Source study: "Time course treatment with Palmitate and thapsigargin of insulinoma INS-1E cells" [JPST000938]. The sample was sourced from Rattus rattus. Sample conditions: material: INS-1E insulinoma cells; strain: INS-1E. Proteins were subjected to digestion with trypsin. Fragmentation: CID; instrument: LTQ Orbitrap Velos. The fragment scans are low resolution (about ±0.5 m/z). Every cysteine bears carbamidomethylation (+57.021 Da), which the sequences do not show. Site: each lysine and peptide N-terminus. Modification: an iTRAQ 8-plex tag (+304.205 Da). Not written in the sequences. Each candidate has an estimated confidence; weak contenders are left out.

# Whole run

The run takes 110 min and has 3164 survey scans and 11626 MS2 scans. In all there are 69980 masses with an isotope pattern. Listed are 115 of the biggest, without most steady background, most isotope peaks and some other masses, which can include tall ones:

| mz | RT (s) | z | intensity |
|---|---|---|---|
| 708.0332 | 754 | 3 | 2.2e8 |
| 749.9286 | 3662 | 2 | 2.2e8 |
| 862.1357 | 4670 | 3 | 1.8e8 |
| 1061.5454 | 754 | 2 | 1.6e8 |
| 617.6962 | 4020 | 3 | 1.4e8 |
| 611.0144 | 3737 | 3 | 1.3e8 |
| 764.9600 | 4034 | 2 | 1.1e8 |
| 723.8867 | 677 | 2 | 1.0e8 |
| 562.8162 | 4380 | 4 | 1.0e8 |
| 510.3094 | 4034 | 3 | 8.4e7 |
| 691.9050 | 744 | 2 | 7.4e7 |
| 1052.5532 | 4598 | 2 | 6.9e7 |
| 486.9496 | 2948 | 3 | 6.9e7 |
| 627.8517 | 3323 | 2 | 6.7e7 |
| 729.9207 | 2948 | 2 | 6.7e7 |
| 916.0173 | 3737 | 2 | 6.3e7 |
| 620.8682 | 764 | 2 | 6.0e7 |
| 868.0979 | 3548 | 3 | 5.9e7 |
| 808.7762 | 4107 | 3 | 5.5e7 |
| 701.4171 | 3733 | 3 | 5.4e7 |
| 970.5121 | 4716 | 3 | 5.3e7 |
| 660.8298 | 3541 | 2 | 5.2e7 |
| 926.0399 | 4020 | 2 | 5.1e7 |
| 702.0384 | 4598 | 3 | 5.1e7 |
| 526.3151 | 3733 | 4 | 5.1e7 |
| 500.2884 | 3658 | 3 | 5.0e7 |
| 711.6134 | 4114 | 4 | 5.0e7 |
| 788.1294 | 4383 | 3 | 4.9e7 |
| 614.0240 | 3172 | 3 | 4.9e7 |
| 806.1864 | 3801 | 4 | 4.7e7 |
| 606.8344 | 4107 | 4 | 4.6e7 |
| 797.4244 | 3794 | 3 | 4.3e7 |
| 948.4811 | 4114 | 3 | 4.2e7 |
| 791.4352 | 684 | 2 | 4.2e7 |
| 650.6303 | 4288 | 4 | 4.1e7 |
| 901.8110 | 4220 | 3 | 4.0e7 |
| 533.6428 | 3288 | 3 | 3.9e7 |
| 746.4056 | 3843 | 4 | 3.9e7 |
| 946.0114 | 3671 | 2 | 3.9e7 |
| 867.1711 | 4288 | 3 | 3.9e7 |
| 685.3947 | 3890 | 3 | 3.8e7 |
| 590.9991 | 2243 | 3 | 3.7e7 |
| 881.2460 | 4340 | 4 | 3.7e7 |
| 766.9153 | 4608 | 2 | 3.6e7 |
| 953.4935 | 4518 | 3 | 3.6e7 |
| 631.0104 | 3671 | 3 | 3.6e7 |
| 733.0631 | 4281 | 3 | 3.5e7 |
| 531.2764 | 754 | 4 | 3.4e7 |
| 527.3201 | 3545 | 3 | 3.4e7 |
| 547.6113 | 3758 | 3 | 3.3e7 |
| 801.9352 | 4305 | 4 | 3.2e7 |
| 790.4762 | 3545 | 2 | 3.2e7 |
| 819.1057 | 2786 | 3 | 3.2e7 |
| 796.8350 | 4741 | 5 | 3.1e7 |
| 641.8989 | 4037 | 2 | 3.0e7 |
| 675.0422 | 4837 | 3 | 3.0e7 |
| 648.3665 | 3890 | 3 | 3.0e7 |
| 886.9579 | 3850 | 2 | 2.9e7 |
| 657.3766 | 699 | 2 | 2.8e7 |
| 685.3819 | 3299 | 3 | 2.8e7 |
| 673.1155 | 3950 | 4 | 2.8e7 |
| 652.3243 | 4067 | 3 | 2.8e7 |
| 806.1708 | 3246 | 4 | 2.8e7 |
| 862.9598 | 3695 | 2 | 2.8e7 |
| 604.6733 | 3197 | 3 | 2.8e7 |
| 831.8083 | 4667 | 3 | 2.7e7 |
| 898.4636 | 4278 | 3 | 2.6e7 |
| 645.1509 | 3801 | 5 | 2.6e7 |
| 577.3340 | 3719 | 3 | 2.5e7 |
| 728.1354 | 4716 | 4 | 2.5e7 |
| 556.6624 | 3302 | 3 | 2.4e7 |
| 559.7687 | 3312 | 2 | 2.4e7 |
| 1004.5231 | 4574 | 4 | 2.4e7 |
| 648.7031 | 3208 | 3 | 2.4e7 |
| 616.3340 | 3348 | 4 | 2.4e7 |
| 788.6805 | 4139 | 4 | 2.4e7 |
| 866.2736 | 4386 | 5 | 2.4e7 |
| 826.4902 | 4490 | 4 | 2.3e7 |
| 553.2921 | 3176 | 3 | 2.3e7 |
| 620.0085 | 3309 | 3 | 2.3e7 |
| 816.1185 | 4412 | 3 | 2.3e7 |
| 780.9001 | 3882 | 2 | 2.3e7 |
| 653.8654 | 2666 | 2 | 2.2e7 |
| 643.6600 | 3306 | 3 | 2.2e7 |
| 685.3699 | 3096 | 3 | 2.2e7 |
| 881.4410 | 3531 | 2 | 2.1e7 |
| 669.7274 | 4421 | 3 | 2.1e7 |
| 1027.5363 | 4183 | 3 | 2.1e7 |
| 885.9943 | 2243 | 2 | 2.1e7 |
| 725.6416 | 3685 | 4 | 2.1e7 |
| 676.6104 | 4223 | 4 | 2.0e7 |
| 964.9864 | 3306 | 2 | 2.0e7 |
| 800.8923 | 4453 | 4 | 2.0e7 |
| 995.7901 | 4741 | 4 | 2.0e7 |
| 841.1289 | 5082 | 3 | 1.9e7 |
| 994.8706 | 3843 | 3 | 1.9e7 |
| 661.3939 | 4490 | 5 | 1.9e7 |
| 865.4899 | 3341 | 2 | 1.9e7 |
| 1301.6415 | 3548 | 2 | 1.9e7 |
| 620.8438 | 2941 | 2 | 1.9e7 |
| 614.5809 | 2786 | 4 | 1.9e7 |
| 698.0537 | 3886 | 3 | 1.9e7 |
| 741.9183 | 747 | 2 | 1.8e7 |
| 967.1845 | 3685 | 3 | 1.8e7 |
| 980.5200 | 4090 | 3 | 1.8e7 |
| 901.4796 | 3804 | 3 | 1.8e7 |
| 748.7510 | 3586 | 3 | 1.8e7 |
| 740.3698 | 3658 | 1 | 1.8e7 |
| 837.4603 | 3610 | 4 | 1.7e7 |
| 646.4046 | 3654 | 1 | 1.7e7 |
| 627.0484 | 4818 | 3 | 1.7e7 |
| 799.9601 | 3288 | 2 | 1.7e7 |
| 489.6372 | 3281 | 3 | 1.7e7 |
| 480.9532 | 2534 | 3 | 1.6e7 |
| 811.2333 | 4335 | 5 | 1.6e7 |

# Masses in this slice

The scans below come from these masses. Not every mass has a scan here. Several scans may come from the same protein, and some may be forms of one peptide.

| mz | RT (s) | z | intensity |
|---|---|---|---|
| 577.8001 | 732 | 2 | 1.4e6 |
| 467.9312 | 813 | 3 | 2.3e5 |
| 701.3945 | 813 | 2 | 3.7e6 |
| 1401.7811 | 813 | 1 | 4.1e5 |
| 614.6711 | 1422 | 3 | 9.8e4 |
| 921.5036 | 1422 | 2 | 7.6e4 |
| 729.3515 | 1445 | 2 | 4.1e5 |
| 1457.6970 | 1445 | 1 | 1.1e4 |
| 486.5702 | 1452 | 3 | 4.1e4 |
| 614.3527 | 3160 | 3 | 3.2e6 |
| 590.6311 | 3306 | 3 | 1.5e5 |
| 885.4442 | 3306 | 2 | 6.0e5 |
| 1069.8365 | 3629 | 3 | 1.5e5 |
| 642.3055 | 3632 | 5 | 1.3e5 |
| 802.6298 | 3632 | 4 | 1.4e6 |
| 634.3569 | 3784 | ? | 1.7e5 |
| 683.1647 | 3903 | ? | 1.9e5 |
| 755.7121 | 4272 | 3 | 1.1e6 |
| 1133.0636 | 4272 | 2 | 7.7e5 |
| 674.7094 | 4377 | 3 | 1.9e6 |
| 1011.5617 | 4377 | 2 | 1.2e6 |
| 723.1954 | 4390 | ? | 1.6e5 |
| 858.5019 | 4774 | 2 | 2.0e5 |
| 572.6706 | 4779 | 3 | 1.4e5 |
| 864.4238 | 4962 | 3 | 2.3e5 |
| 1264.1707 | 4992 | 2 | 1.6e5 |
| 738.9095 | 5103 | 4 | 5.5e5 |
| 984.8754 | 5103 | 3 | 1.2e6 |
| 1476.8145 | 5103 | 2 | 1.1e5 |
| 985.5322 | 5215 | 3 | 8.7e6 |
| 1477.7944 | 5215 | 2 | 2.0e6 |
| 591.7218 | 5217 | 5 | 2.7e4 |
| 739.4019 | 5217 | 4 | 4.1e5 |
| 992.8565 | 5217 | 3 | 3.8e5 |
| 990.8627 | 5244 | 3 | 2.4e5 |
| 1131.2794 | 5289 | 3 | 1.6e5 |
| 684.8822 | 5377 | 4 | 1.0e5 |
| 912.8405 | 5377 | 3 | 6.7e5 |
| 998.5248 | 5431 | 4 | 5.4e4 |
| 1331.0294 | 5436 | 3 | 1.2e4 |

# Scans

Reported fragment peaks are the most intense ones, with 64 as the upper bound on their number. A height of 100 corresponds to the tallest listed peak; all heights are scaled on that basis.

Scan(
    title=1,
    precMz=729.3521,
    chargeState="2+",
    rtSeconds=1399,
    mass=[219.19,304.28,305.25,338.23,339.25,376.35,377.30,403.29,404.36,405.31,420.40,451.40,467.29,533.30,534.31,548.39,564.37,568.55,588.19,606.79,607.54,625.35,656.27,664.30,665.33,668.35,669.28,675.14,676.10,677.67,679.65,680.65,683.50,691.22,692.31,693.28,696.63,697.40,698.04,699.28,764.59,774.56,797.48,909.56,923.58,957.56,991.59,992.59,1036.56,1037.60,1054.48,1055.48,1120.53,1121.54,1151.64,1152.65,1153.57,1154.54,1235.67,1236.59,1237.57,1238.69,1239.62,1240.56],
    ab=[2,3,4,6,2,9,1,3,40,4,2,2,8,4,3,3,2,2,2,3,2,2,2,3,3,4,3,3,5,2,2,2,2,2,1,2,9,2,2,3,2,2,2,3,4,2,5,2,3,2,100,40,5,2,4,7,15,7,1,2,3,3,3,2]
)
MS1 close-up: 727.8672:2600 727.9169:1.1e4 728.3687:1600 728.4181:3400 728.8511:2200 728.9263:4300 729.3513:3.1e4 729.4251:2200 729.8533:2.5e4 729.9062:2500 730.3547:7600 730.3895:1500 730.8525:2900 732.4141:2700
Possible identities: {"VPCGASDEYR": "high, 99%"}
From: AP-3 complex subunit beta (Ap3b2, A0ABK0LE23, Rattus norvegicus)
Assignments:
- 338.23: y2
- 467.29: y3
- 1054.48: y9
- 404.36: b1
- 991.59: b7
- 1120.53: b8
- 1036.56: y9-18
- 376.35: a1
- 405.31: b1 isotope
- 992.59: b7 isotope
- 1037.60: y9-18 isotope
- 1055.48: y9 isotope
- 1121.54: b8 isotope

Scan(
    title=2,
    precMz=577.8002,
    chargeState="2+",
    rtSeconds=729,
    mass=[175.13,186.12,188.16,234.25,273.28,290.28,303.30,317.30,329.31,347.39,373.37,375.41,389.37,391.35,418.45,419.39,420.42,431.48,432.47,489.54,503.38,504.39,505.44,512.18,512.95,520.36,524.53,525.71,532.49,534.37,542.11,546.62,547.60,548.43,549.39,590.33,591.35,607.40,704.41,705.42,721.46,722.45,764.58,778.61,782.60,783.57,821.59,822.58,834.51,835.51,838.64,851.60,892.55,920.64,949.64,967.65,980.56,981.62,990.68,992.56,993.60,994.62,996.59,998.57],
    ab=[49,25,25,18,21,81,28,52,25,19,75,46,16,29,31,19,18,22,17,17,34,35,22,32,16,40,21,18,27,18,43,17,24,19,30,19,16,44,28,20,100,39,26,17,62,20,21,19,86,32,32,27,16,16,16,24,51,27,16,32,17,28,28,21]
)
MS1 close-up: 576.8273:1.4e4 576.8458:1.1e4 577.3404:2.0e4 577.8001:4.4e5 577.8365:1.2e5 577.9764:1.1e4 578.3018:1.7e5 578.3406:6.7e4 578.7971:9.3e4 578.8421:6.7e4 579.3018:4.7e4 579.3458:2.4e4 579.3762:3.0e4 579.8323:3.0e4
Possible identities: unidentified

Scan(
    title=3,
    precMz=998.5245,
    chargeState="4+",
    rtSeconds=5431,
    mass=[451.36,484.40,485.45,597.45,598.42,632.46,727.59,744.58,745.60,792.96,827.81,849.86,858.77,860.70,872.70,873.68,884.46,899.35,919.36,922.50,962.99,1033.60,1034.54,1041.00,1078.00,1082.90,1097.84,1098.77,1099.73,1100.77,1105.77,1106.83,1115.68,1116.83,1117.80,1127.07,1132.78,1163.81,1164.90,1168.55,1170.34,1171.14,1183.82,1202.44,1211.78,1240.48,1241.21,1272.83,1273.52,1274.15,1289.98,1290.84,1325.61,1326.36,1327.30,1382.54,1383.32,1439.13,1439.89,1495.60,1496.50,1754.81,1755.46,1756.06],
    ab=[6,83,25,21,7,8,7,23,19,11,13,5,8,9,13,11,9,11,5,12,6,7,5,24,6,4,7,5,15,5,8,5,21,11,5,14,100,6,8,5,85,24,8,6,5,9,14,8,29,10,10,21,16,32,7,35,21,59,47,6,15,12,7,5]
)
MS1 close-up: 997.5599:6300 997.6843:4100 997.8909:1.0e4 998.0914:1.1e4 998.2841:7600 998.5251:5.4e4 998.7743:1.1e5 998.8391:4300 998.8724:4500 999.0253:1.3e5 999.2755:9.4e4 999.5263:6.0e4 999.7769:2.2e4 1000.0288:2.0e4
Possible identities: {"LFEEYISYSSQEETQANRVALLNEQFLPLVR": "fairly high, 90%"}
From: HEAT repeat-containing protein 1 (Heatr1, M0R3U0, Rattus norvegicus)
Assignments:
- 484.40: y4
- 597.45: y5
- 744.58: y6
- 872.70: y7
- 1115.68: y9
- 1099.73: b6
- 1105.77: b16(2+)
- 1240.48: b18(2+)
- 1325.61: b20(2+)
- 1382.54: b21(2+)
- 1439.13: b22(2+)
- 1754.81: b27(2+)
- 727.59: y6-17
- 1211.78: y10-17
- 1170.34: y20(2+) or b27(3+)
- 485.45: y4 isotope
- 598.42: y5 isotope
- 1100.77: b6 isotope
- 1116.83: y9 isotope

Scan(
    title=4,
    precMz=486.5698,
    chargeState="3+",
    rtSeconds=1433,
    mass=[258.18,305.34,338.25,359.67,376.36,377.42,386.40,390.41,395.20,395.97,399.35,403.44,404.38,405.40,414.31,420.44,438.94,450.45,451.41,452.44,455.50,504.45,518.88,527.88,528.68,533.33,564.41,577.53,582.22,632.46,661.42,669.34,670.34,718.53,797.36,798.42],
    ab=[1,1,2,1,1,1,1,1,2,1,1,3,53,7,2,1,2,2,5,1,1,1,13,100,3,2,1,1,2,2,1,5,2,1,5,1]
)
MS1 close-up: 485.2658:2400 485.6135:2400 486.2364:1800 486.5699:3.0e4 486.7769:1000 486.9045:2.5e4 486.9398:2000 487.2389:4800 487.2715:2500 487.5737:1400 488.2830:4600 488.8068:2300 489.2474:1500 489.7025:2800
Possible identities: {"VPCGASDEYR": "high, 99%"}
From: AP-3 complex subunit beta (Ap3b2, A0ABK0LE23, Rattus norvegicus)
Assignments:
- 582.22: y4
- 669.34: y5
- 797.36: y7
- 527.88: y9(2+)
- 404.38: b1
- 395.20: b5(2+)
- 518.88: y9-18(2+)
- 405.40: b1 isotope
- 670.34: y5 isotope
- 798.42: y7 isotope

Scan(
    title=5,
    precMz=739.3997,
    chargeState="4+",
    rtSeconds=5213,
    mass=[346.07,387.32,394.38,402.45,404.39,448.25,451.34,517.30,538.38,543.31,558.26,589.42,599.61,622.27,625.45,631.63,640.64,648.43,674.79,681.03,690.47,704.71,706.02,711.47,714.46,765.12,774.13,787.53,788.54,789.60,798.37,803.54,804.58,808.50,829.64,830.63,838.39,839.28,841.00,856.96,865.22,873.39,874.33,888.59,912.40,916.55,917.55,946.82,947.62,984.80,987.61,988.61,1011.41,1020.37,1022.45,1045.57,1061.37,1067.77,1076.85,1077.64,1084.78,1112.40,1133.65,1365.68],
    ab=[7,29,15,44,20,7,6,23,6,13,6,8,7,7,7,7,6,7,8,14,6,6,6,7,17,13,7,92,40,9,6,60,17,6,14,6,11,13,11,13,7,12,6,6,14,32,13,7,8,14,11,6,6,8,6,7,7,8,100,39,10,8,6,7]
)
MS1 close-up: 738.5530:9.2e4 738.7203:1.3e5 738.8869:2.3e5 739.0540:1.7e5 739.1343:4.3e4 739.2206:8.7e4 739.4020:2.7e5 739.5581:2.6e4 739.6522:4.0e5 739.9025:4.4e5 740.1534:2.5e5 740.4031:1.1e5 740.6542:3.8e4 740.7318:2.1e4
Possible identities: {"VLSQAPSPLYSVEFSEEPFGVIVR": "high, 99%"}
From: Lysosomal alpha-glucosidase (Gaa, Q6P7A9, Rattus norvegicus)
Assignments:
- 387.32: y3
- 543.31: y5
- 690.47: y6
- 787.53: y7
- 394.38: y7(2+)
- 916.55: y8
- 1045.57: y9
- 984.80: y17(2+)
- 1076.85: y19(2+)
- 1112.40: y20(2+)
- 404.39: b1
- 517.30: b2
- 803.54: b5
- 402.45: b5(2+)
- 987.61: b7
- 681.03: b10(2+)
- 774.13: b12(2+)
- 838.39: b13(2+)
- 912.40: b14(2+)
- 1020.37: b16(2+)
- 714.46: b4-18
- 765.12: b12-18(2+)
- 829.64: b13-18(2+)
- 1084.78: b17(2+) or b8
- 788.54: y7 isotope
- 804.58: b5 isotope
- 917.55: y8 isotope
- 988.61: b7 isotope

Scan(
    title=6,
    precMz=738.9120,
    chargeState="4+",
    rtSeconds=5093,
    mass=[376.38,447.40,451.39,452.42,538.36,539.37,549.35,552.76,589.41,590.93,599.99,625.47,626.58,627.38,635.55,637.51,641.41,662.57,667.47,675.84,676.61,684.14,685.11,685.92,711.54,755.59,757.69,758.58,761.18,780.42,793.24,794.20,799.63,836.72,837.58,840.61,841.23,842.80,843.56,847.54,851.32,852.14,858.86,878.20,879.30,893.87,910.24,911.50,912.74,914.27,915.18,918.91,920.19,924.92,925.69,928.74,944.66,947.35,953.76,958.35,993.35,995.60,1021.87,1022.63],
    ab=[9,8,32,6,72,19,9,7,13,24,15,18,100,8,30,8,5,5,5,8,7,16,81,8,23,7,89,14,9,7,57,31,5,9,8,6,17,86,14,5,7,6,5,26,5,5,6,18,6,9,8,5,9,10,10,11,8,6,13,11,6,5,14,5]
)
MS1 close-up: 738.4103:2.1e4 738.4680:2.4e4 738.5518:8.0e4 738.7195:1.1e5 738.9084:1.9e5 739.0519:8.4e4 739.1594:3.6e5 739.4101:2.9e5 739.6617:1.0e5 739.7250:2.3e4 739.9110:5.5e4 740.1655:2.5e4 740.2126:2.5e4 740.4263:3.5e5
Possible identities: {"AYTASLGETAVAFDFGPLVTVSK": "high, 99%"}
From: Nuclear pore complex protein Nup88 (Nup88, O08658, Rattus norvegicus)
Assignments:
- 451.39: y1
- 538.36: y2
- 637.51: y3
- 837.58: y5
- 626.58: y9(2+)
- 684.14: y10(2+)
- 757.69: y11(2+)
- 793.24: y12(2+)
- 842.80: y13(2+)
- 878.20: y14(2+)
- 928.74: y15(2+)
- 1021.87: y17(2+)
- 376.38: b1
- 911.50: b6
- 635.55: b10(2+)
- 685.11: b11(2+)
- 924.92: b15(2+)
- 953.76: b16(2+)
- 780.42: b5-18
- 944.66: b16-18(2+)
- 711.54: b4 or b12-18(2+)
- 452.42: y1 isotope

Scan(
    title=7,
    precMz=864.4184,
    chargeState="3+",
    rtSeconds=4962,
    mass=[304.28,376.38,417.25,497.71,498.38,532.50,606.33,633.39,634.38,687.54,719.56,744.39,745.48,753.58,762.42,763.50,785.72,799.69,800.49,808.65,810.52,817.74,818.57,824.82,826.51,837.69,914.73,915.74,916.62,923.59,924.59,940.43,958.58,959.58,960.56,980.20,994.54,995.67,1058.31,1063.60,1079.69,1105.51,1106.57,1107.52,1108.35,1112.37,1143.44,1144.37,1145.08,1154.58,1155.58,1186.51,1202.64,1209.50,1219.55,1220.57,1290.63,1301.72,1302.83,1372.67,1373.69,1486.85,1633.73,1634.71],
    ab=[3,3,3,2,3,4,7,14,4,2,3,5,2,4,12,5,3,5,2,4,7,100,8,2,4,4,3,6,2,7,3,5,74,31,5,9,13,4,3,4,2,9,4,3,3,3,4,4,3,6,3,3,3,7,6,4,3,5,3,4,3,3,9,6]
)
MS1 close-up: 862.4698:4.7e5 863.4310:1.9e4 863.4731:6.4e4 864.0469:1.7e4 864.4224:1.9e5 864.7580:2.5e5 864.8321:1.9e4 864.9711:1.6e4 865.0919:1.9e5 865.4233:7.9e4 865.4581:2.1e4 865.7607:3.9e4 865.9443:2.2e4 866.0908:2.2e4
Possible identities: {"GPFFGLACFANM[Oxidation]PVESELER": "high, 99%"}
From: DENN domain-containing protein 11 (Dennd11, Q0PGW2, Rattus norvegicus)
Assignments:
- 304.28: y2
- 417.25: y3
- 633.39: y5
- 762.42: y6
- 958.58: y8
- 1105.51: y9
- 1219.55: y10
- 1290.63: y11
- 719.56: y12(2+)
- 606.33: b3
- 753.58: b4
- 810.52: b5
- 923.59: b6
- 994.54: b7
- 1154.58: b8
- 1301.72: b9
- 1372.67: b10
- 1486.85: b11
- 1633.73: b12
- 817.74: b12(2+)
- 980.20: b15(2+)
- 940.43: y8-18
- 634.38: y5 isotope
- 763.50: y6 isotope
- 924.59: b6 isotope
- 959.58: y8 isotope
- 995.67: b7 isotope
- 1155.58: b8 isotope
- 1220.57: y10 isotope
- 1302.83: b9 isotope
- 1373.69: b10 isotope
- 1634.71: b12 isotope

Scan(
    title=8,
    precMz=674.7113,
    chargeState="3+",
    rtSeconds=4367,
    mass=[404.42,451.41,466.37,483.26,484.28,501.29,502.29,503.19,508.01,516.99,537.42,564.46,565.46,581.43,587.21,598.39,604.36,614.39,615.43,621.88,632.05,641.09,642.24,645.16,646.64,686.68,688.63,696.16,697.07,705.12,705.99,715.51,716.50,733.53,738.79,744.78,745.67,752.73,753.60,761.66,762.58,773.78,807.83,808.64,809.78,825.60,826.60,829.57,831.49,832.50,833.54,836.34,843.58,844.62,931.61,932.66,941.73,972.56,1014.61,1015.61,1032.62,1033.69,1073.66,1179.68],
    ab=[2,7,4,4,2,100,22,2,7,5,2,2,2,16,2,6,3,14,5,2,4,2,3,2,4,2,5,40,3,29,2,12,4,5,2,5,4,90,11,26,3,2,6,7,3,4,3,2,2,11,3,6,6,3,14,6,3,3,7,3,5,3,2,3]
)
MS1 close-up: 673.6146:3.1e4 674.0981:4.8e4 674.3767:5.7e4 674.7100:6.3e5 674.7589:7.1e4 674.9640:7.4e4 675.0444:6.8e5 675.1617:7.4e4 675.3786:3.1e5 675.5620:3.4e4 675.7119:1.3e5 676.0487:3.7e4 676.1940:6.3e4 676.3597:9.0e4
Possible identities: {"LAEDVVTFQTLPTQR": "high, 99%"}
From: Exportin-5 (Xpo5, A0A8I6AKL8, Rattus norvegicus)
Assignments:
- 501.29: y4
- 614.39: y5
- 715.51: y6
- 843.58: y7
- 733.53: b4
- 832.50: b5
- 931.61: b6
- 1032.62: b7
- 1179.68: b8
- 705.12: b10(2+)
- 761.66: b11(2+)
- 1073.66: y9-18
- 1014.61: b7-18
- 581.43: b8-18(2+)
- 696.16: b10-18(2+)
- 752.73: b11-18(2+)
- 502.29: y4 isotope
- 615.43: y5 isotope
- 716.50: y6 isotope
- 833.54: b5 isotope
- 844.62: y7 isotope
- 932.66: b6 isotope
- 1015.61: b7-18 isotope
- 1033.69: b7 isotope

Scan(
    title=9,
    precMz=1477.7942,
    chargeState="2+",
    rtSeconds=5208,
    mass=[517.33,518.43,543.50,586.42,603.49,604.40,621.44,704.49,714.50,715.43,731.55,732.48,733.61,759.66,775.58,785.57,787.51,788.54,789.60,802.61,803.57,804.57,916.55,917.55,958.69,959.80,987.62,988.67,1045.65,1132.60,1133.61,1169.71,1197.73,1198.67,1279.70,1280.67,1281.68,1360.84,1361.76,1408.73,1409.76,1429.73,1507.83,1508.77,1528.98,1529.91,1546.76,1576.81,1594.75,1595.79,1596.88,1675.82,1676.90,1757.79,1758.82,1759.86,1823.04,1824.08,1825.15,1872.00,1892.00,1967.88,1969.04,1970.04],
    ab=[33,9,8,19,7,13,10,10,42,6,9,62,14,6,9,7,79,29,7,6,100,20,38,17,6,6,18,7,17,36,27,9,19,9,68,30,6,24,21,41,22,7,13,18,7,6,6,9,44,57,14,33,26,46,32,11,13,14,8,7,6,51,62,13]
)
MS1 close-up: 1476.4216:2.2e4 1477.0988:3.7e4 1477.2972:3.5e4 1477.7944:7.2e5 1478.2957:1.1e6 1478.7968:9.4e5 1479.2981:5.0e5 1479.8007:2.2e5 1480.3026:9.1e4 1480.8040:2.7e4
The same neutral mass as scan 5, at another charge and at about the same time. Recurring here: that scan's b2, b5, b7, y5, y7, y8 and y9.
Possible identities: {"VLSQAPSPLYSVEFSEEPFGVIVR": "high, 99%"}
From: Lysosomal alpha-glucosidase (Gaa, Q6P7A9, Rattus norvegicus)
Assignments:
- 543.50: y5
- 787.51: y7
- 916.55: y8
- 1045.65: y9
- 1132.60: y10
- 1279.70: y11
- 1408.73: y12
- 1507.83: y13
- 1594.75: y14
- 1757.79: y15
- 1967.88: y17
- 517.33: b2
- 604.40: b3
- 732.48: b4
- 803.57: b5
- 987.62: b7
- 1197.73: b9
- 1360.84: b10
- 1546.76: b12
- 1675.82: b13
- 1823.04: b14
- 1576.81: y14-18
- 586.42: b3-18
- 714.50: b4-18
- 785.57: b5-18
- 1429.73: b11-18
- 1528.98: b12-18
- 1892.00: b15-18
- 704.49: a4
- 775.58: a5
- 1169.71: a9
- 518.43: b2 isotope
- 733.61: b4 isotope
- 788.54: y7 isotope
- 804.57: b5 isotope
- 917.55: y8 isotope
- 988.67: b7 isotope
- 1133.61: y10 isotope
- 1198.67: b9 isotope
- 1280.67: y11 isotope
- 1361.76: b10 isotope
- 1409.76: y12 isotope
- 1676.90: b13 isotope
- 1758.82: y15 isotope
- 1824.08: b14 isotope
- 1969.04: y17 isotope

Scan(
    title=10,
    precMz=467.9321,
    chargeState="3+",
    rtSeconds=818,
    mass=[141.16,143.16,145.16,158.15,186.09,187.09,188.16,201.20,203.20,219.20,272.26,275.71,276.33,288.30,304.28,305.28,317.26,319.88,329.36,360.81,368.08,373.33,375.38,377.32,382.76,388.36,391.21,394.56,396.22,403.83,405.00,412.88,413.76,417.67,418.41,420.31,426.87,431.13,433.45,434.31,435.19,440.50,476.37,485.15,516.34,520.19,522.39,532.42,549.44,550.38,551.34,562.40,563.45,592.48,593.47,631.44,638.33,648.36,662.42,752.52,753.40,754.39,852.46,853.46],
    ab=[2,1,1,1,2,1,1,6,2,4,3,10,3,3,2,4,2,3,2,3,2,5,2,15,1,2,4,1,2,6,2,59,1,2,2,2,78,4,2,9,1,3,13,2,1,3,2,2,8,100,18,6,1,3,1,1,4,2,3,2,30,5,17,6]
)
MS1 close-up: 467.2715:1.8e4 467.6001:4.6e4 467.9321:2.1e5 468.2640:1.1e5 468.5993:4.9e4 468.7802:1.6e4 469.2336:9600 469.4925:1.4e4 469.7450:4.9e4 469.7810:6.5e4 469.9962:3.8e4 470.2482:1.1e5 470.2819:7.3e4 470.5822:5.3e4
Possible identities: {"EGM[Oxidation]DVVK": "fairly high, 95%"}
From: Peptidyl-prolyl cis-trans isomerase F, mitochondrial (Ppif, P29117, Rattus norvegicus)
Assignments:
- 550.38: y2
- 275.71: y2(2+)
- 434.31: b1
- 638.33: b3
- 753.40: b4
- 377.32: b4(2+)
- 852.46: b5
- 426.87: b5(2+)
- 435.19: b1 isotope
- 551.34: y2 isotope
- 754.39: b4 isotope
- 853.46: b5 isotope

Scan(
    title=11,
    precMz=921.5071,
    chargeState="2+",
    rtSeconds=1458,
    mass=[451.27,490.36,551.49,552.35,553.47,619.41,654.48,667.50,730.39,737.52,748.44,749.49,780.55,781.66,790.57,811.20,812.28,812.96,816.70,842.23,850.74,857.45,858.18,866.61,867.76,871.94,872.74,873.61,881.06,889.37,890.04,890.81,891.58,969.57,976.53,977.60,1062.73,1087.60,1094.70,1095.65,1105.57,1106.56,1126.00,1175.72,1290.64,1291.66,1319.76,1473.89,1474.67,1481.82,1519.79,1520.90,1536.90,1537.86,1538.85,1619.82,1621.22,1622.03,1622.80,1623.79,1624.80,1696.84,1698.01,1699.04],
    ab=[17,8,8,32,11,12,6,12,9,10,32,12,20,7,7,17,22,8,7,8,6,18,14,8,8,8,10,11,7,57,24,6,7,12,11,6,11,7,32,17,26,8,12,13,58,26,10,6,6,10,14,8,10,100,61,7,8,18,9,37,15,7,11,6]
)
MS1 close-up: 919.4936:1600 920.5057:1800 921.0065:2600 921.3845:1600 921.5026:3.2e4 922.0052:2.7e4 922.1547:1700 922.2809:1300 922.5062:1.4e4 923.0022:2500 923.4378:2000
Possible identities: {"KELDEEESVR": "fairly high, 90%"}
From: KIF-binding protein (Kifbp, Q4G074, Rattus norvegicus)
Assignments:
- 490.36: y4
- 619.41: y5
- 748.44: y6
- 976.53: y8
- 1105.57: y9
- 737.52: b1
- 866.61: b2
- 1094.70: b4
- 1481.82: b7
- 730.39: y6-18
- 1087.60: y9-18
- 749.49: y6 isotope
- 977.60: y8 isotope
- 1095.65: b4 isotope
- 1106.56: y9 isotope

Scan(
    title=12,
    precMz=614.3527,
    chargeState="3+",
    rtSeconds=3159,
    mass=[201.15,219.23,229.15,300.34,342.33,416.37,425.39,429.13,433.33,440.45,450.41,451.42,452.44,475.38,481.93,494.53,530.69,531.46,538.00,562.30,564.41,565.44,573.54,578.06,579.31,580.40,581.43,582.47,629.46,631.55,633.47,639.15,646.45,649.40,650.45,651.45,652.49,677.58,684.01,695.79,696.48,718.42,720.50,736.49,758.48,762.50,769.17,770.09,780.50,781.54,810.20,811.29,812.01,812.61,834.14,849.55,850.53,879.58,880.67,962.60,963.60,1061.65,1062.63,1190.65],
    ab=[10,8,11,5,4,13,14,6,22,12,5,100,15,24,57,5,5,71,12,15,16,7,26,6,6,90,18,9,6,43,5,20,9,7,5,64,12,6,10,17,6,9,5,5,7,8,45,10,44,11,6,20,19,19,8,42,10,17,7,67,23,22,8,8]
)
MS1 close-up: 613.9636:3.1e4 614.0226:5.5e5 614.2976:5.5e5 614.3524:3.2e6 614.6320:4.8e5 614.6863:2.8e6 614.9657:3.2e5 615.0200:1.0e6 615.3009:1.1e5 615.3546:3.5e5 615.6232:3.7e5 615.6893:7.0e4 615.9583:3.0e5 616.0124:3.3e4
Possible identities: {"QSESLIVEAEK": "high, 99%"}
From: Glucosaminyl-phosphatidylinositol-acyltransferase PIGW (Pigw, Q7TSN4, Rattus norvegicus)
Assignments:
- 451.42: y1
- 580.40: y2
- 651.45: y3
- 780.50: y4
- 879.58: y5
- 440.45: y5(2+)
- 433.33: b1
- 649.40: b3
- 736.49: b4
- 849.55: b5
- 425.39: b5(2+)
- 962.60: b6
- 481.93: b6(2+)
- 1061.65: b7
- 531.46: b7(2+)
- 1190.65: b8
- 631.55: b9(2+)
- 633.47: y3-18
- 762.50: y4-18
- 718.42: b4-18
- 416.37: b5-18(2+)
- 452.44: y1 isotope
- 581.43: y2 isotope
- 652.49: y3 isotope
- 781.54: y4 isotope
- 850.53: b5 isotope
- 880.67: y5 isotope
- 963.60: b6 isotope
- 1062.63: b7 isotope

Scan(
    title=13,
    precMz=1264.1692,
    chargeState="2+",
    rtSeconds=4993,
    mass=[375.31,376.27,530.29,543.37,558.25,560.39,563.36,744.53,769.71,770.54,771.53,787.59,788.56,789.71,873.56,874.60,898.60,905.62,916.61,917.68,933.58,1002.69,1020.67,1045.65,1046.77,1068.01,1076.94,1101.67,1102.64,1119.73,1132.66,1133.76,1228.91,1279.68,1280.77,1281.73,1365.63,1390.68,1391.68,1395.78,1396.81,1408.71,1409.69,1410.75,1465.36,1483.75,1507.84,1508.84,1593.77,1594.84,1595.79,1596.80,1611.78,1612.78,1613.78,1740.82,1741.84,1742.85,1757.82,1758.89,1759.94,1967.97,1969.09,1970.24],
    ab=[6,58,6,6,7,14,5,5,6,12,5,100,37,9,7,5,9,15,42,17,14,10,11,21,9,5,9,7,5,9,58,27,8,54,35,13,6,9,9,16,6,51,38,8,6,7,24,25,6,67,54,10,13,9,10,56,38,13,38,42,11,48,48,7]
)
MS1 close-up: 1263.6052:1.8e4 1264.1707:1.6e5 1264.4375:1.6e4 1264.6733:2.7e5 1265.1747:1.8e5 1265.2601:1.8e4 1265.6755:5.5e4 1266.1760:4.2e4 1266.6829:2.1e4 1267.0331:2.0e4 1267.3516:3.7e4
Compared with scan 5, this peptide measures about 427.25 Da lighter. Shared peaks include that scan's y5, y7, y8, y9 and y19(2+). Shifted by that mass: that scan's b5 to 376.27 (b1 here), b7 to 560.39 (b3 here).
Possible identities: {"APSPLYSVEFSEEPFGVIVR": "high, 99%"}
From: Lysosomal alpha-glucosidase (Gaa, Q6P7A9, Rattus norvegicus)
Assignments:
- 543.37: y5
- 787.59: y7
- 916.61: y8
- 1045.65: y9
- 1132.66: y10
- 1279.68: y11
- 1408.71: y12
- 1507.84: y13
- 1594.84: y14
- 1757.82: y15
- 1967.97: y17
- 1076.94: y19(2+)
- 376.27: b1
- 560.39: b3
- 770.54: b5
- 933.58: b6
- 1020.67: b7
- 1119.73: b8
- 1395.78: b10
- 1611.78: b12
- 1740.82: b13
- 898.60: y8-18
- 1390.68: y12-18
- 1391.68: y12-17
- 1002.69: b7-18
- 1101.67: b8-18
- 1593.77: b12-18
- 905.62: a6
- 771.53: b5 isotope
- 788.56: y7 isotope
- 917.68: y8 isotope
- 1046.77: y9 isotope
- 1133.76: y10 isotope
- 1280.77: y11 isotope
- 1396.81: b10 isotope
- 1409.69: y12 isotope
- 1508.84: y13 isotope
- 1595.79: y14 isotope
- 1612.78: b12 isotope
- 1741.84: b13 isotope
- 1758.89: y15 isotope
- 1969.09: y17 isotope

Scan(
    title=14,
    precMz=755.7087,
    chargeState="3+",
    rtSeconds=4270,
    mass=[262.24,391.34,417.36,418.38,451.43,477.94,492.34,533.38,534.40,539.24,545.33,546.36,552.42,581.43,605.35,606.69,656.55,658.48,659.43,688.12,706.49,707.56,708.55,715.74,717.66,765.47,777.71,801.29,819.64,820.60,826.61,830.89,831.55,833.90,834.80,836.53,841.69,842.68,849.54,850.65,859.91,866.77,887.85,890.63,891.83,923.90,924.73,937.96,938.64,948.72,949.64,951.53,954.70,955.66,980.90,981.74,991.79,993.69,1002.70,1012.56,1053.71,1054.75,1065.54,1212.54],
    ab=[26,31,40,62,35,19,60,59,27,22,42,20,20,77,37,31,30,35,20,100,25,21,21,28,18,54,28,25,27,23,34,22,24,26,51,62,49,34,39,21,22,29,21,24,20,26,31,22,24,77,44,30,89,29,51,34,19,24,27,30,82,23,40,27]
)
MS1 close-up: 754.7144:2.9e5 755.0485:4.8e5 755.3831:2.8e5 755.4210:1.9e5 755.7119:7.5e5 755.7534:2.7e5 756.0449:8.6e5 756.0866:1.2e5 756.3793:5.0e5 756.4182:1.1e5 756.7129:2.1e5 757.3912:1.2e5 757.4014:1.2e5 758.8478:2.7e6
Possible identities: {"IYPYLVM[Oxidation]NDACLTESR": "high, 99%"}
From: Transformation/transcription domain-associated protein (Trrap, A0ABK0M266, Rattus norvegicus)
Assignments:
- 262.24: y2
- 391.34: y3
- 492.34: y4
- 605.35: y5
- 765.47: y6
- 836.53: y7
- 951.53: y8
- 1065.54: y9
- 533.38: y9(2+)
- 1212.54: y10
- 606.69: y10(2+)
- 656.55: y11(2+)
- 924.73: y15(2+)
- 418.38: b1
- 581.43: b2
- 841.69: b4
- 954.70: b5
- 1053.71: b6
- 715.74: b9(2+)
- 830.89: b11(2+)
- 887.85: b12(2+)
- 937.96: b13(2+)
- 1002.70: b14(2+)
- 706.49: b9-18(2+)
- 993.69: b14-18(2+)
- 842.68: b4 isotope
- 955.66: b5 isotope
- 1054.75: b6 isotope

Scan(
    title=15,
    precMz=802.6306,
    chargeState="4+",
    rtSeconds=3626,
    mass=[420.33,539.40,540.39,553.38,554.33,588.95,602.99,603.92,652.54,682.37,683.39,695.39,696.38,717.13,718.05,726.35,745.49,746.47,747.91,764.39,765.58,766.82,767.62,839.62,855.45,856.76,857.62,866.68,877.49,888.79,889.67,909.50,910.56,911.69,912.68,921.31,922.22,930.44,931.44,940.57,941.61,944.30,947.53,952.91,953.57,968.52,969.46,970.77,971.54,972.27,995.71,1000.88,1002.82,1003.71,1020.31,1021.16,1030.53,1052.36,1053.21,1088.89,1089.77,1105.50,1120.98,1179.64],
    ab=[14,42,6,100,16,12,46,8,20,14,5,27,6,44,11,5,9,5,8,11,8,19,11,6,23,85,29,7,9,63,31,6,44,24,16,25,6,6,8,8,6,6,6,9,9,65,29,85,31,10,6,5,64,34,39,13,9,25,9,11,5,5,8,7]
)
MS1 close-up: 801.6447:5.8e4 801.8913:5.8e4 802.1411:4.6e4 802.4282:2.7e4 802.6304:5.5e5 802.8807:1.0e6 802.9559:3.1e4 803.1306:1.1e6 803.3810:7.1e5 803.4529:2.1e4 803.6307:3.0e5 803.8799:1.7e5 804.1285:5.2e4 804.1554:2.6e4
Possible identities: {"DCDCLHVVEPM[Oxidation]PVRGPDVEAYCLR": "high, 99%"}
From: TMEM9 domain family, member B (Tmem9b, D3ZW49, Rattus norvegicus)
Assignments:
- 682.37: y5
- 910.56: y7
- 1179.64: y10
- 888.79: y15(2+)
- 952.91: y16(2+)
- 1002.82: y17(2+)
- 1052.36: y18(2+)
- 1120.98: y19(2+)
- 930.44: y23(3+)
- 420.33: b1
- 695.39: b3
- 855.45: b4
- 968.52: b5
- 553.38: b6(2+)
- 602.99: b7(2+)
- 652.54: b8(2+)
- 717.13: b9(2+)
- 766.82: y13(2+) or b17(3+)
- 683.39: y5 isotope
- 696.38: b3 isotope
- 911.69: y7 isotope
- 969.46: b5 isotope

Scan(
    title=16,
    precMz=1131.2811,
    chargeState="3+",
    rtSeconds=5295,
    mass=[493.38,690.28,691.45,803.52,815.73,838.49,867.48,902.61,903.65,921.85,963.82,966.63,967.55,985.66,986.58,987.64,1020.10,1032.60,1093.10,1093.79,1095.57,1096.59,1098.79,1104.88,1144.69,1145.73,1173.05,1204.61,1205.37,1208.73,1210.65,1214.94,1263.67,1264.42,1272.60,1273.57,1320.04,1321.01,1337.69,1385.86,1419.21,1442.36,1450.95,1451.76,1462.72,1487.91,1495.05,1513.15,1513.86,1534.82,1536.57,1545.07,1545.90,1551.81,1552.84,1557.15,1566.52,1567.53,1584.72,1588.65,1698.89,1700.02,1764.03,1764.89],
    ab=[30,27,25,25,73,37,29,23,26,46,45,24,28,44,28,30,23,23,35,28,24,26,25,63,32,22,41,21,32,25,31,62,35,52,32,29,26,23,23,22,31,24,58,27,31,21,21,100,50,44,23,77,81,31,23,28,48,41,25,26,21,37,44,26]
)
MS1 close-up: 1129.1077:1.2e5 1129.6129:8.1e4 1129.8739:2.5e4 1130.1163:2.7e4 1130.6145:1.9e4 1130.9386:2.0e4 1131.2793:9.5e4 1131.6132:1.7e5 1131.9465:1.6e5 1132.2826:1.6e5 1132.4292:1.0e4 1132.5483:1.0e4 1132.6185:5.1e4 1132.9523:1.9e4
Possible identities: {"TSPTFFPKDVLTLQLEVLM[Oxidation]ETDSR": "fairly high, 90%"}
From: Lysosomal alpha-glucosidase (Gaa, Q6P7A9, Rattus norvegicus)
Assignments:
- 867.48: y7
- 966.63: y8
- 1095.57: y9
- 1208.73: y10
- 493.38: b2
- 838.49: b5
- 985.66: b6
- 815.73: b9(2+)
- 921.85: b11(2+)
- 1093.10: b14(2+)
- 1263.67: b17(2+)
- 1320.04: b18(2+)
- 967.55: b6-18 or y22(3+)
- 1204.61: y18(2+) or b16-18(2+)
- 986.58: b6 isotope

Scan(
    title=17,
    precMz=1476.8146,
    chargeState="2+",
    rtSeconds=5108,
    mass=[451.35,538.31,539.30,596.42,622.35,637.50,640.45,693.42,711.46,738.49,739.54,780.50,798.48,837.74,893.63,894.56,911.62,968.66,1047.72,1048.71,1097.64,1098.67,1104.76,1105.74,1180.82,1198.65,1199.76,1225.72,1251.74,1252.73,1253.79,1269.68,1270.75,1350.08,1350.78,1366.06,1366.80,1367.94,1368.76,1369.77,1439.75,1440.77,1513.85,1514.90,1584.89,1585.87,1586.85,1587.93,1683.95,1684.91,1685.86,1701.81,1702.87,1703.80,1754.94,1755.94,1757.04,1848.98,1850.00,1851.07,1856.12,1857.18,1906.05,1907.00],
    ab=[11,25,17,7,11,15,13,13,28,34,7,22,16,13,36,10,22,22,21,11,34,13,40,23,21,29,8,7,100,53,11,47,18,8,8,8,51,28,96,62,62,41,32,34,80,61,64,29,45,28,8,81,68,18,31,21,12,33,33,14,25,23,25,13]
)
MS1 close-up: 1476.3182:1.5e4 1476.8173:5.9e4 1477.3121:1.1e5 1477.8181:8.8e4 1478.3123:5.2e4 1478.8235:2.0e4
Same neutral mass as scan 6, in a different charge state and at about the same time. Shared peaks include scan 6's b6, y1, y2, y3 and y5.
Possible identities: {"AYTASLGETAVAFDFGPLVTVSK": "high, 99%"}
From: Nuclear pore complex protein Nup88 (Nup88, O08658, Rattus norvegicus)
Assignments:
- 451.35: y1
- 538.31: y2
- 637.50: y3
- 738.49: y4
- 837.74: y5
- 1047.72: y7
- 1104.76: y8
- 1251.74: y9
- 1366.80: y10
- 1513.85: y11
- 1584.89: y12
- 1683.95: y13
- 1754.94: y14
- 1856.12: y15
- 539.30: b2
- 640.45: b3
- 711.46: b4
- 798.48: b5
- 911.62: b6
- 968.66: b7
- 1097.64: b8
- 1198.65: b9
- 1269.68: b10
- 1368.76: b11
- 1439.75: b12
- 1586.85: b13
- 1701.81: b14
- 1848.98: b15
- 1906.05: b16
- 622.35: b3-18
- 693.42: b4-18
- 780.50: b5-18
- 1350.78: b11-18
- 739.54: y4 isotope
- 1048.71: y7 isotope
- 1098.67: b8 isotope
- 1105.74: y8 isotope
- 1199.76: b9 isotope
- 1252.73: y9 isotope
- 1270.75: b10 isotope
- 1367.94: y10 isotope
- 1369.77: b11 isotope
- 1440.77: b12 isotope
- 1514.90: y11 isotope
- 1585.87: y12 isotope
- 1587.93: b13 isotope
- 1684.91: y13 isotope
- 1702.87: b14 isotope
- 1755.94: y14 isotope
- 1850.00: b15 isotope
- 1857.18: y15 isotope
- 1907.00: b16 isotope

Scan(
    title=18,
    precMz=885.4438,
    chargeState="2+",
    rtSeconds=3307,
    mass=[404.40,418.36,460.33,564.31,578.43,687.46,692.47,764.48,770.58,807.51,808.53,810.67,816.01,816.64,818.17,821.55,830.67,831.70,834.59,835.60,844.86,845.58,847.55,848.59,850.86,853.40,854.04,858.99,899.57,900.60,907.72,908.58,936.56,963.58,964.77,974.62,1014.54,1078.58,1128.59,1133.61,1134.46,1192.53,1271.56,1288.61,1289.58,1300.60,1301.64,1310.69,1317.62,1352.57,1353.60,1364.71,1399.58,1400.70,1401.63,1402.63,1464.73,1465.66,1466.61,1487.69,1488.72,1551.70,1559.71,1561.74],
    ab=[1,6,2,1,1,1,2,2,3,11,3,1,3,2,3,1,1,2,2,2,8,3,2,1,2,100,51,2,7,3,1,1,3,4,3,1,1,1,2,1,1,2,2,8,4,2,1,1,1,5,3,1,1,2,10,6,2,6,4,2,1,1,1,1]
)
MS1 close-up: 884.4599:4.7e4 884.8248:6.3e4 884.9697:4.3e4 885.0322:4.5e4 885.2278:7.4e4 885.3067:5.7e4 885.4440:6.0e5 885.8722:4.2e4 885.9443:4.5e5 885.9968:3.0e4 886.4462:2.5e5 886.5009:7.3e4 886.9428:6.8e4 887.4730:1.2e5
Possible identities: {"LCNDEM[Oxidation]NIATLR": "fairly high, 90%"}
From: Similar to A-kinase anchor protein 11 (Protein kinase A-anchoring protein 11) (PRKA11) (A kinase anchor protein 220 kDa) (AKAP 220) (HAKAP220) (Akap11, A6HTX6, Rattus norvegicus)
Assignments:
- 834.59: y7
- 963.58: y8
- 1192.53: y10
- 1352.57: y11
- 418.36: b1
- 807.51: b4
- 936.56: b5
- 1310.69: b8
- 1465.66: b10-17
- 808.53: b4 isotope
- 964.77: y8 isotope
- 1353.60: y11 isotope
- 1466.61: b10-17 isotope

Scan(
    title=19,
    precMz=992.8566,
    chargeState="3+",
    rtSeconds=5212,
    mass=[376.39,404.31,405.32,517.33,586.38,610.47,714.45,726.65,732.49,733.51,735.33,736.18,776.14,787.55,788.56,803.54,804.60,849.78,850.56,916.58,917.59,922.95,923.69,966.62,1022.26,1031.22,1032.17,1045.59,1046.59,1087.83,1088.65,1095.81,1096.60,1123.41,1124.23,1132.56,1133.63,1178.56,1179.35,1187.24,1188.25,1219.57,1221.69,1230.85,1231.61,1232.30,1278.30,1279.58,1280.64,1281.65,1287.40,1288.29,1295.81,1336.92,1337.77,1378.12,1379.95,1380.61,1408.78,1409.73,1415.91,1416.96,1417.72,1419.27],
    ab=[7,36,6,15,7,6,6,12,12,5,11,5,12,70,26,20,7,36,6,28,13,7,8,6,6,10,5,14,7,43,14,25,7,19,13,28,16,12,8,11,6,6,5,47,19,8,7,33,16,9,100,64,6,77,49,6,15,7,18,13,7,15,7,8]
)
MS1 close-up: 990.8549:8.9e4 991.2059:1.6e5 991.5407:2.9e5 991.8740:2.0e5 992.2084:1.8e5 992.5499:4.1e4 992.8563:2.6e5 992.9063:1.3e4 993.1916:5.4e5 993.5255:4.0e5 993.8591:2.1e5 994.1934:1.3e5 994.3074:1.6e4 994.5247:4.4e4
Possible identities: unknown

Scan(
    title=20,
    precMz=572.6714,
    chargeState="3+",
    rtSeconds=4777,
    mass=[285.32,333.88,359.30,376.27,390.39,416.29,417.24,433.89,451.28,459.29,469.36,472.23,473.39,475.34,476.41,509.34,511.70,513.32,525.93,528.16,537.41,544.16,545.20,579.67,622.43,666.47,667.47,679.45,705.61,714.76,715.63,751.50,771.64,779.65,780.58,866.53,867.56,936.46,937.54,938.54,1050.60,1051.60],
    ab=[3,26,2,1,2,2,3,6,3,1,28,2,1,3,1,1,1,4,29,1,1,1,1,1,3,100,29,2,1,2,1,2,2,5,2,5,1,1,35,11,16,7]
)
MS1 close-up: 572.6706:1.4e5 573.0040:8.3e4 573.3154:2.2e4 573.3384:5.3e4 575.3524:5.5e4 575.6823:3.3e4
Possible identities: {"GLFEDALPPIALR": "high, 99%"}
From: Serine/threonine kinase 19 (AABR07044389.1, A0A8I6AJX3, Rattus norvegicus)
Assignments:
- 359.30: y3
- 285.32: y5(2+)
- 666.47: y6
- 333.88: y6(2+)
- 779.65: y7
- 475.34: b2
- 622.43: b3
- 866.53: b5
- 433.89: b5(2+)
- 937.54: b6
- 469.36: b6(2+)
- 1050.60: b7
- 525.93: b7(2+)
- 771.64: b12(2+)
- 476.41: b2 isotope
- 667.47: y6 isotope
- 780.58: y7 isotope
- 867.56: b5 isotope
- 938.54: b6 isotope
- 1051.60: b7 isotope

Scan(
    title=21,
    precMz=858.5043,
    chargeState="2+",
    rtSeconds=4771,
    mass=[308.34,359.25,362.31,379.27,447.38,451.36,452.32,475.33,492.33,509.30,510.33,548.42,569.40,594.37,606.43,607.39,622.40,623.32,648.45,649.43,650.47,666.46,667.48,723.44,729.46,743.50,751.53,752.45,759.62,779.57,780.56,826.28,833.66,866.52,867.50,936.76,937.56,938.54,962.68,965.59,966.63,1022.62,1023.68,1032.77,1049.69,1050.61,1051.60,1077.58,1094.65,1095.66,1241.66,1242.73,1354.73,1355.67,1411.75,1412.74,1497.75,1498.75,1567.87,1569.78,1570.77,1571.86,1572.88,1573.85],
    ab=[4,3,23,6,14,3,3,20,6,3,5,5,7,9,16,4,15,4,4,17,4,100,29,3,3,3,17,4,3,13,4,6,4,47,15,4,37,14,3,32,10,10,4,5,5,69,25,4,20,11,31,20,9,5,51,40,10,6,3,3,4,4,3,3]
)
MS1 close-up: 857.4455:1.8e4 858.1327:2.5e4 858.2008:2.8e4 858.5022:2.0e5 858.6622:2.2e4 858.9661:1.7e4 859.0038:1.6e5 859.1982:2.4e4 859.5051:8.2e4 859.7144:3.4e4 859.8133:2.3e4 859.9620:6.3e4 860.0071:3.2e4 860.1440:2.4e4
The same neutral mass as scan 20, at another charge and at about the same time. The peaks in common include scan 20's b2, b3, b5, b6, b7, y3, y6 and y7.
Possible identities: {"GLFEDALPPIALR": "high, 99%"}
From: Serine/threonine kinase 19 (AABR07044389.1, A0A8I6AJX3, Rattus norvegicus)
Assignments:
- 359.25: y3
- 569.40: y5
- 666.46: y6
- 779.57: y7
- 965.59: y9
- 1094.65: y10
- 1241.66: y11
- 1354.73: y12
- 362.31: b1
- 475.33: b2
- 622.40: b3
- 751.53: b4
- 866.52: b5
- 937.56: b6
- 1050.61: b7
- 648.45: y6-18
- 649.43: y6-17
- 1077.58: y10-17
- 447.38: a2
- 594.37: a3
- 723.44: a4
- 1022.62: a7
- 623.32: b3 isotope
- 650.47: y6-17 isotope
- 667.48: y6 isotope
- 752.45: b4 isotope
- 780.56: y7 isotope
- 867.50: b5 isotope
- 938.54: b6 isotope
- 966.63: y9 isotope
- 1051.60: b7 isotope
- 1095.66: y10 isotope
- 1242.73: y11 isotope
- 1355.67: y12 isotope

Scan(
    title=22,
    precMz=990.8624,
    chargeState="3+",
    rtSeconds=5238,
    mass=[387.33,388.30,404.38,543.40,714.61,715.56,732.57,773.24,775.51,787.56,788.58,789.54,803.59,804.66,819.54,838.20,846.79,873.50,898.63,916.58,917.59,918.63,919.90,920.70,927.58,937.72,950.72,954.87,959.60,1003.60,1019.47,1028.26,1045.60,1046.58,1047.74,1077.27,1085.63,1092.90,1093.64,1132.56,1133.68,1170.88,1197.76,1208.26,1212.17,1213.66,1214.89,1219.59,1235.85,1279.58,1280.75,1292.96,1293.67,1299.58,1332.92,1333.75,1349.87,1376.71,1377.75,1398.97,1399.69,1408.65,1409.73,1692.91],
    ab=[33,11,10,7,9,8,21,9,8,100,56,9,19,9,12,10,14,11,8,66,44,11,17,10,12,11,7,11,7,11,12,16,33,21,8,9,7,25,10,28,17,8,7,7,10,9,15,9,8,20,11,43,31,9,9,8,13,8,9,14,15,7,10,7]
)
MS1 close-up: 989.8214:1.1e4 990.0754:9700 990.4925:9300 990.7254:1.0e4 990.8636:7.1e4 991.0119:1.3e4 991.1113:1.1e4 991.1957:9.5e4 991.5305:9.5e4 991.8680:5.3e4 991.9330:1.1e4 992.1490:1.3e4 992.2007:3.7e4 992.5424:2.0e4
Relative to scan 9, this peptide measures about 15.99 Da heavier. Recurring here: that scan's b4, b5, y5, y7, y9, y10, y11 and y12. Moved by the same mass: scan 9's b7 to 1003.60, b9 to 1213.66, b10 to 1376.71.
Possible identities: {"VLSQAP[Oxidation]SPLYSVEFSEEPFGVIVR": "low, 50%", "VLSQAPSP[Oxidation]LYSVEFSEEPFGVIVR": "very low, 20%"}
From: Lysosomal alpha-glucosidase (Gaa, Q6P7A9, Rattus norvegicus), if the peptide is right
Assignments, assuming the first:
- 387.33: y3
- 543.40: y5
- 787.56: y7
- 1045.60: y9
- 1132.56: y10
- 1279.58: y11
- 1408.65: y12
- 404.38: b1
- 732.57: b4
- 803.59: b5
- 1003.60: b7
- 1213.66: b9
- 1376.71: b10
- 846.79: b13(2+)
- 919.90: b14(2+)
- 1092.90: b17(2+)
- 1214.89: b19(2+)
- 1292.96: b21(2+)
- 1398.97: b23(2+)
- 775.51: a5
- 898.63: b6-18 or y8-18
- 916.58: y8 or b6
- 1028.26: y18(2+) or b16(2+)
- 388.30: y3 isotope
- 788.58: y7 isotope
- 804.66: b5 isotope
- 1046.58: y9 isotope
- 1133.68: y10 isotope
- 1280.75: y11 isotope

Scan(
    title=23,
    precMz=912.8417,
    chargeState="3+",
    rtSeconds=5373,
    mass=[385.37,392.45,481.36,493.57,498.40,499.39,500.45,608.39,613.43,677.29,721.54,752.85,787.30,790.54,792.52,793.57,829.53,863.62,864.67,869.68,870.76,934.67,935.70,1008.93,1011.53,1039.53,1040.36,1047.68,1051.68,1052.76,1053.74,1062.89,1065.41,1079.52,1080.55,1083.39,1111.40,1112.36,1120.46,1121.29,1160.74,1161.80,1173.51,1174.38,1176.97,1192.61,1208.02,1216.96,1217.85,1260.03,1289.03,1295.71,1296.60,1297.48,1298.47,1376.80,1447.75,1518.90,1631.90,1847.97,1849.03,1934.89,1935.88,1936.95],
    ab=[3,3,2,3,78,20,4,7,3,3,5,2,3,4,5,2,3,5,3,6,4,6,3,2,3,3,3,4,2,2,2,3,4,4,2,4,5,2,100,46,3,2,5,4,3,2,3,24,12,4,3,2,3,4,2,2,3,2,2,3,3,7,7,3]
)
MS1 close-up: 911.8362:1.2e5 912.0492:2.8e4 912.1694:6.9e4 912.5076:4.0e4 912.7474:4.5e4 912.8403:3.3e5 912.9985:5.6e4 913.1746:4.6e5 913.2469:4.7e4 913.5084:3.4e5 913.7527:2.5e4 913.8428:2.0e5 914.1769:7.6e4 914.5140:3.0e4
Possible identities: {"SSELAAALLSVYLERSEDLPLR": "high, 99%"}
From: Extended synaptotagmin-1 (Esyt1, Q9Z1X1, Rattus norvegicus)
Assignments:
- 385.37: y3
- 498.40: y4
- 613.43: y5
- 829.53: y7
- 1065.41: y19(2+)
- 392.45: b1
- 608.39: b3
- 721.54: b4
- 792.52: b5
- 863.62: b6
- 934.67: b7
- 1047.68: b8
- 1160.74: b9
- 1062.89: b17(2+)
- 1120.46: b18(2+)
- 481.36: y4-17
- 1216.96: b20-17(2+)
- 499.39: y4 isotope
- 793.57: b5 isotope
- 864.67: b6 isotope
- 935.70: b7 isotope
- 1161.80: b9 isotope

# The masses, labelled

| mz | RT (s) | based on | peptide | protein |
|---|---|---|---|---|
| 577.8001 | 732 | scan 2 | unknown | - |
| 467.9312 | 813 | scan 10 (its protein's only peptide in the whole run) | EGM[Oxidation]DVVK | Ppif (rests on one peptide) |
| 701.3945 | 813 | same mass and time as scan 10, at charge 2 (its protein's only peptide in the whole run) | EGM[Oxidation]DVVK | Ppif (rests on one peptide) |
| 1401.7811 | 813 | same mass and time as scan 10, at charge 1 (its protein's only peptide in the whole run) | EGM[Oxidation]DVVK | Ppif (rests on one peptide) |
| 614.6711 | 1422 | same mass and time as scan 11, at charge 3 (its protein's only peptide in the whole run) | KELDEEESVR | Kifbp (rests on one peptide) |
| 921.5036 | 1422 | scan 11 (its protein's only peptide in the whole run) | KELDEEESVR | Kifbp (rests on one peptide) |
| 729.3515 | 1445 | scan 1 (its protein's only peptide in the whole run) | VPCGASDEYR | Ap3b2 (rests on one peptide) |
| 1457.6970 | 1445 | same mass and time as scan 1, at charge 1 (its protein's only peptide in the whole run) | VPCGASDEYR | Ap3b2 (rests on one peptide) |
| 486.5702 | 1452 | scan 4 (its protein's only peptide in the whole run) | VPCGASDEYR | Ap3b2 (rests on one peptide) |
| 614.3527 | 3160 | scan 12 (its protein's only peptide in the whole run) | QSESLIVEAEK | Pigw (rests on one peptide) |
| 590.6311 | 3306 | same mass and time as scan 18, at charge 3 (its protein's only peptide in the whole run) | LCNDEM[Oxidation]NIATLR | Akap11 (rests on one peptide) |
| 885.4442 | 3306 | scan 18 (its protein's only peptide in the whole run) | LCNDEM[Oxidation]NIATLR | Akap11 (rests on one peptide) |
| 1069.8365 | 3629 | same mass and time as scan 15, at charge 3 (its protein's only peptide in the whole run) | DCDCLHVVEPM[Oxidation]PVRGPDVEAYCLR | Tmem9b (rests on one peptide) |
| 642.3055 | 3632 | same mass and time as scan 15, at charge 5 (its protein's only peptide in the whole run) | DCDCLHVVEPM[Oxidation]PVRGPDVEAYCLR | Tmem9b (rests on one peptide) |
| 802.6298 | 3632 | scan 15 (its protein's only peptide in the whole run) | DCDCLHVVEPM[Oxidation]PVRGPDVEAYCLR | Tmem9b (rests on one peptide) |
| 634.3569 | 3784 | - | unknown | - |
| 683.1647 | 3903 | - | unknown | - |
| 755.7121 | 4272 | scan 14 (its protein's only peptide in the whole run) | IYPYLVM[Oxidation]NDACLTESR | Trrap (rests on one peptide) |
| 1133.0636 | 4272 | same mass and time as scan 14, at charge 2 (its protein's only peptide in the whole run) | IYPYLVM[Oxidation]NDACLTESR | Trrap (rests on one peptide) |
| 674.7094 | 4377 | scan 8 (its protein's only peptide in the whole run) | LAEDVVTFQTLPTQR | Xpo5 (rests on one peptide) |
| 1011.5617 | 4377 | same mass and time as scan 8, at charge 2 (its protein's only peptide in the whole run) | LAEDVVTFQTLPTQR | Xpo5 (rests on one peptide) |
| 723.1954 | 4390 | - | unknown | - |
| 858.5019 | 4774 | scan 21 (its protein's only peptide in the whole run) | GLFEDALPPIALR | Serine/threonine kinase 19 (A0A8I6AJX3) (rests on one peptide) |
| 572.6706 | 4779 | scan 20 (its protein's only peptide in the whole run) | GLFEDALPPIALR | Serine/threonine kinase 19 (A0A8I6AJX3) (rests on one peptide) |
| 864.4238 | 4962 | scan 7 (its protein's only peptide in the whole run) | GPFFGLACFANM[Oxidation]PVESELER | Dennd11 (rests on one peptide) |
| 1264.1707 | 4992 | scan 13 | APSPLYSVEFSEEPFGVIVR | Gaa |
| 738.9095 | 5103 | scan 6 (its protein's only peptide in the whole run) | AYTASLGETAVAFDFGPLVTVSK | Nup88 (rests on one peptide) |
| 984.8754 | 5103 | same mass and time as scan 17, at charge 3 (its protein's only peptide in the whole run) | AYTASLGETAVAFDFGPLVTVSK | Nup88 (rests on one peptide) |
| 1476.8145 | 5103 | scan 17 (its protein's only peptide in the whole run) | AYTASLGETAVAFDFGPLVTVSK | Nup88 (rests on one peptide) |
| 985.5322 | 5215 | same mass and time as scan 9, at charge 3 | VLSQAPSPLYSVEFSEEPFGVIVR | Gaa |
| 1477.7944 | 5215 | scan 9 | VLSQAPSPLYSVEFSEEPFGVIVR | Gaa |
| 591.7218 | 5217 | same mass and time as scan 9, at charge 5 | VLSQAPSPLYSVEFSEEPFGVIVR | Gaa |
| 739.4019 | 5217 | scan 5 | VLSQAPSPLYSVEFSEEPFGVIVR | Gaa |
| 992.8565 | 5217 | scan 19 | unknown | - |
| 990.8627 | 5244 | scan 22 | VLSQAP[Oxidation]SPLYSVEFSEEPFGVIVR (uncertain) | Gaa, if the peptide is right |
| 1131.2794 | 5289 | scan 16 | TSPTFFPKDVLTLQLEVLM[Oxidation]ETDSR | Gaa |
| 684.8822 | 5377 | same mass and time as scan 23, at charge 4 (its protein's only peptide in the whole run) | SSELAAALLSVYLERSEDLPLR | Esyt1 (rests on one peptide) |
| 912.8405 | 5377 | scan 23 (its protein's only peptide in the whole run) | SSELAAALLSVYLERSEDLPLR | Esyt1 (rests on one peptide) |
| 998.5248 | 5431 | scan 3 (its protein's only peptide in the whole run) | LFEEYISYSSQEETQANRVALLNEQFLPLVR | Heatr1 (rests on one peptide) |
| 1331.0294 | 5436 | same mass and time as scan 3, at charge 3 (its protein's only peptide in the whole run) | LFEEYISYSSQEETQANRVALLNEQFLPLVR | Heatr1 (rests on one peptide) |

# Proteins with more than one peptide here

- Scans 5, 9, 13 and 16: 3 peptides of Lysosomal alpha-glucosidase (Gaa, Q6P7A9, Rattus norvegicus). These scans cover residues 155-178 and 200-223 of its 953 residues. Scan 22 may belong here too.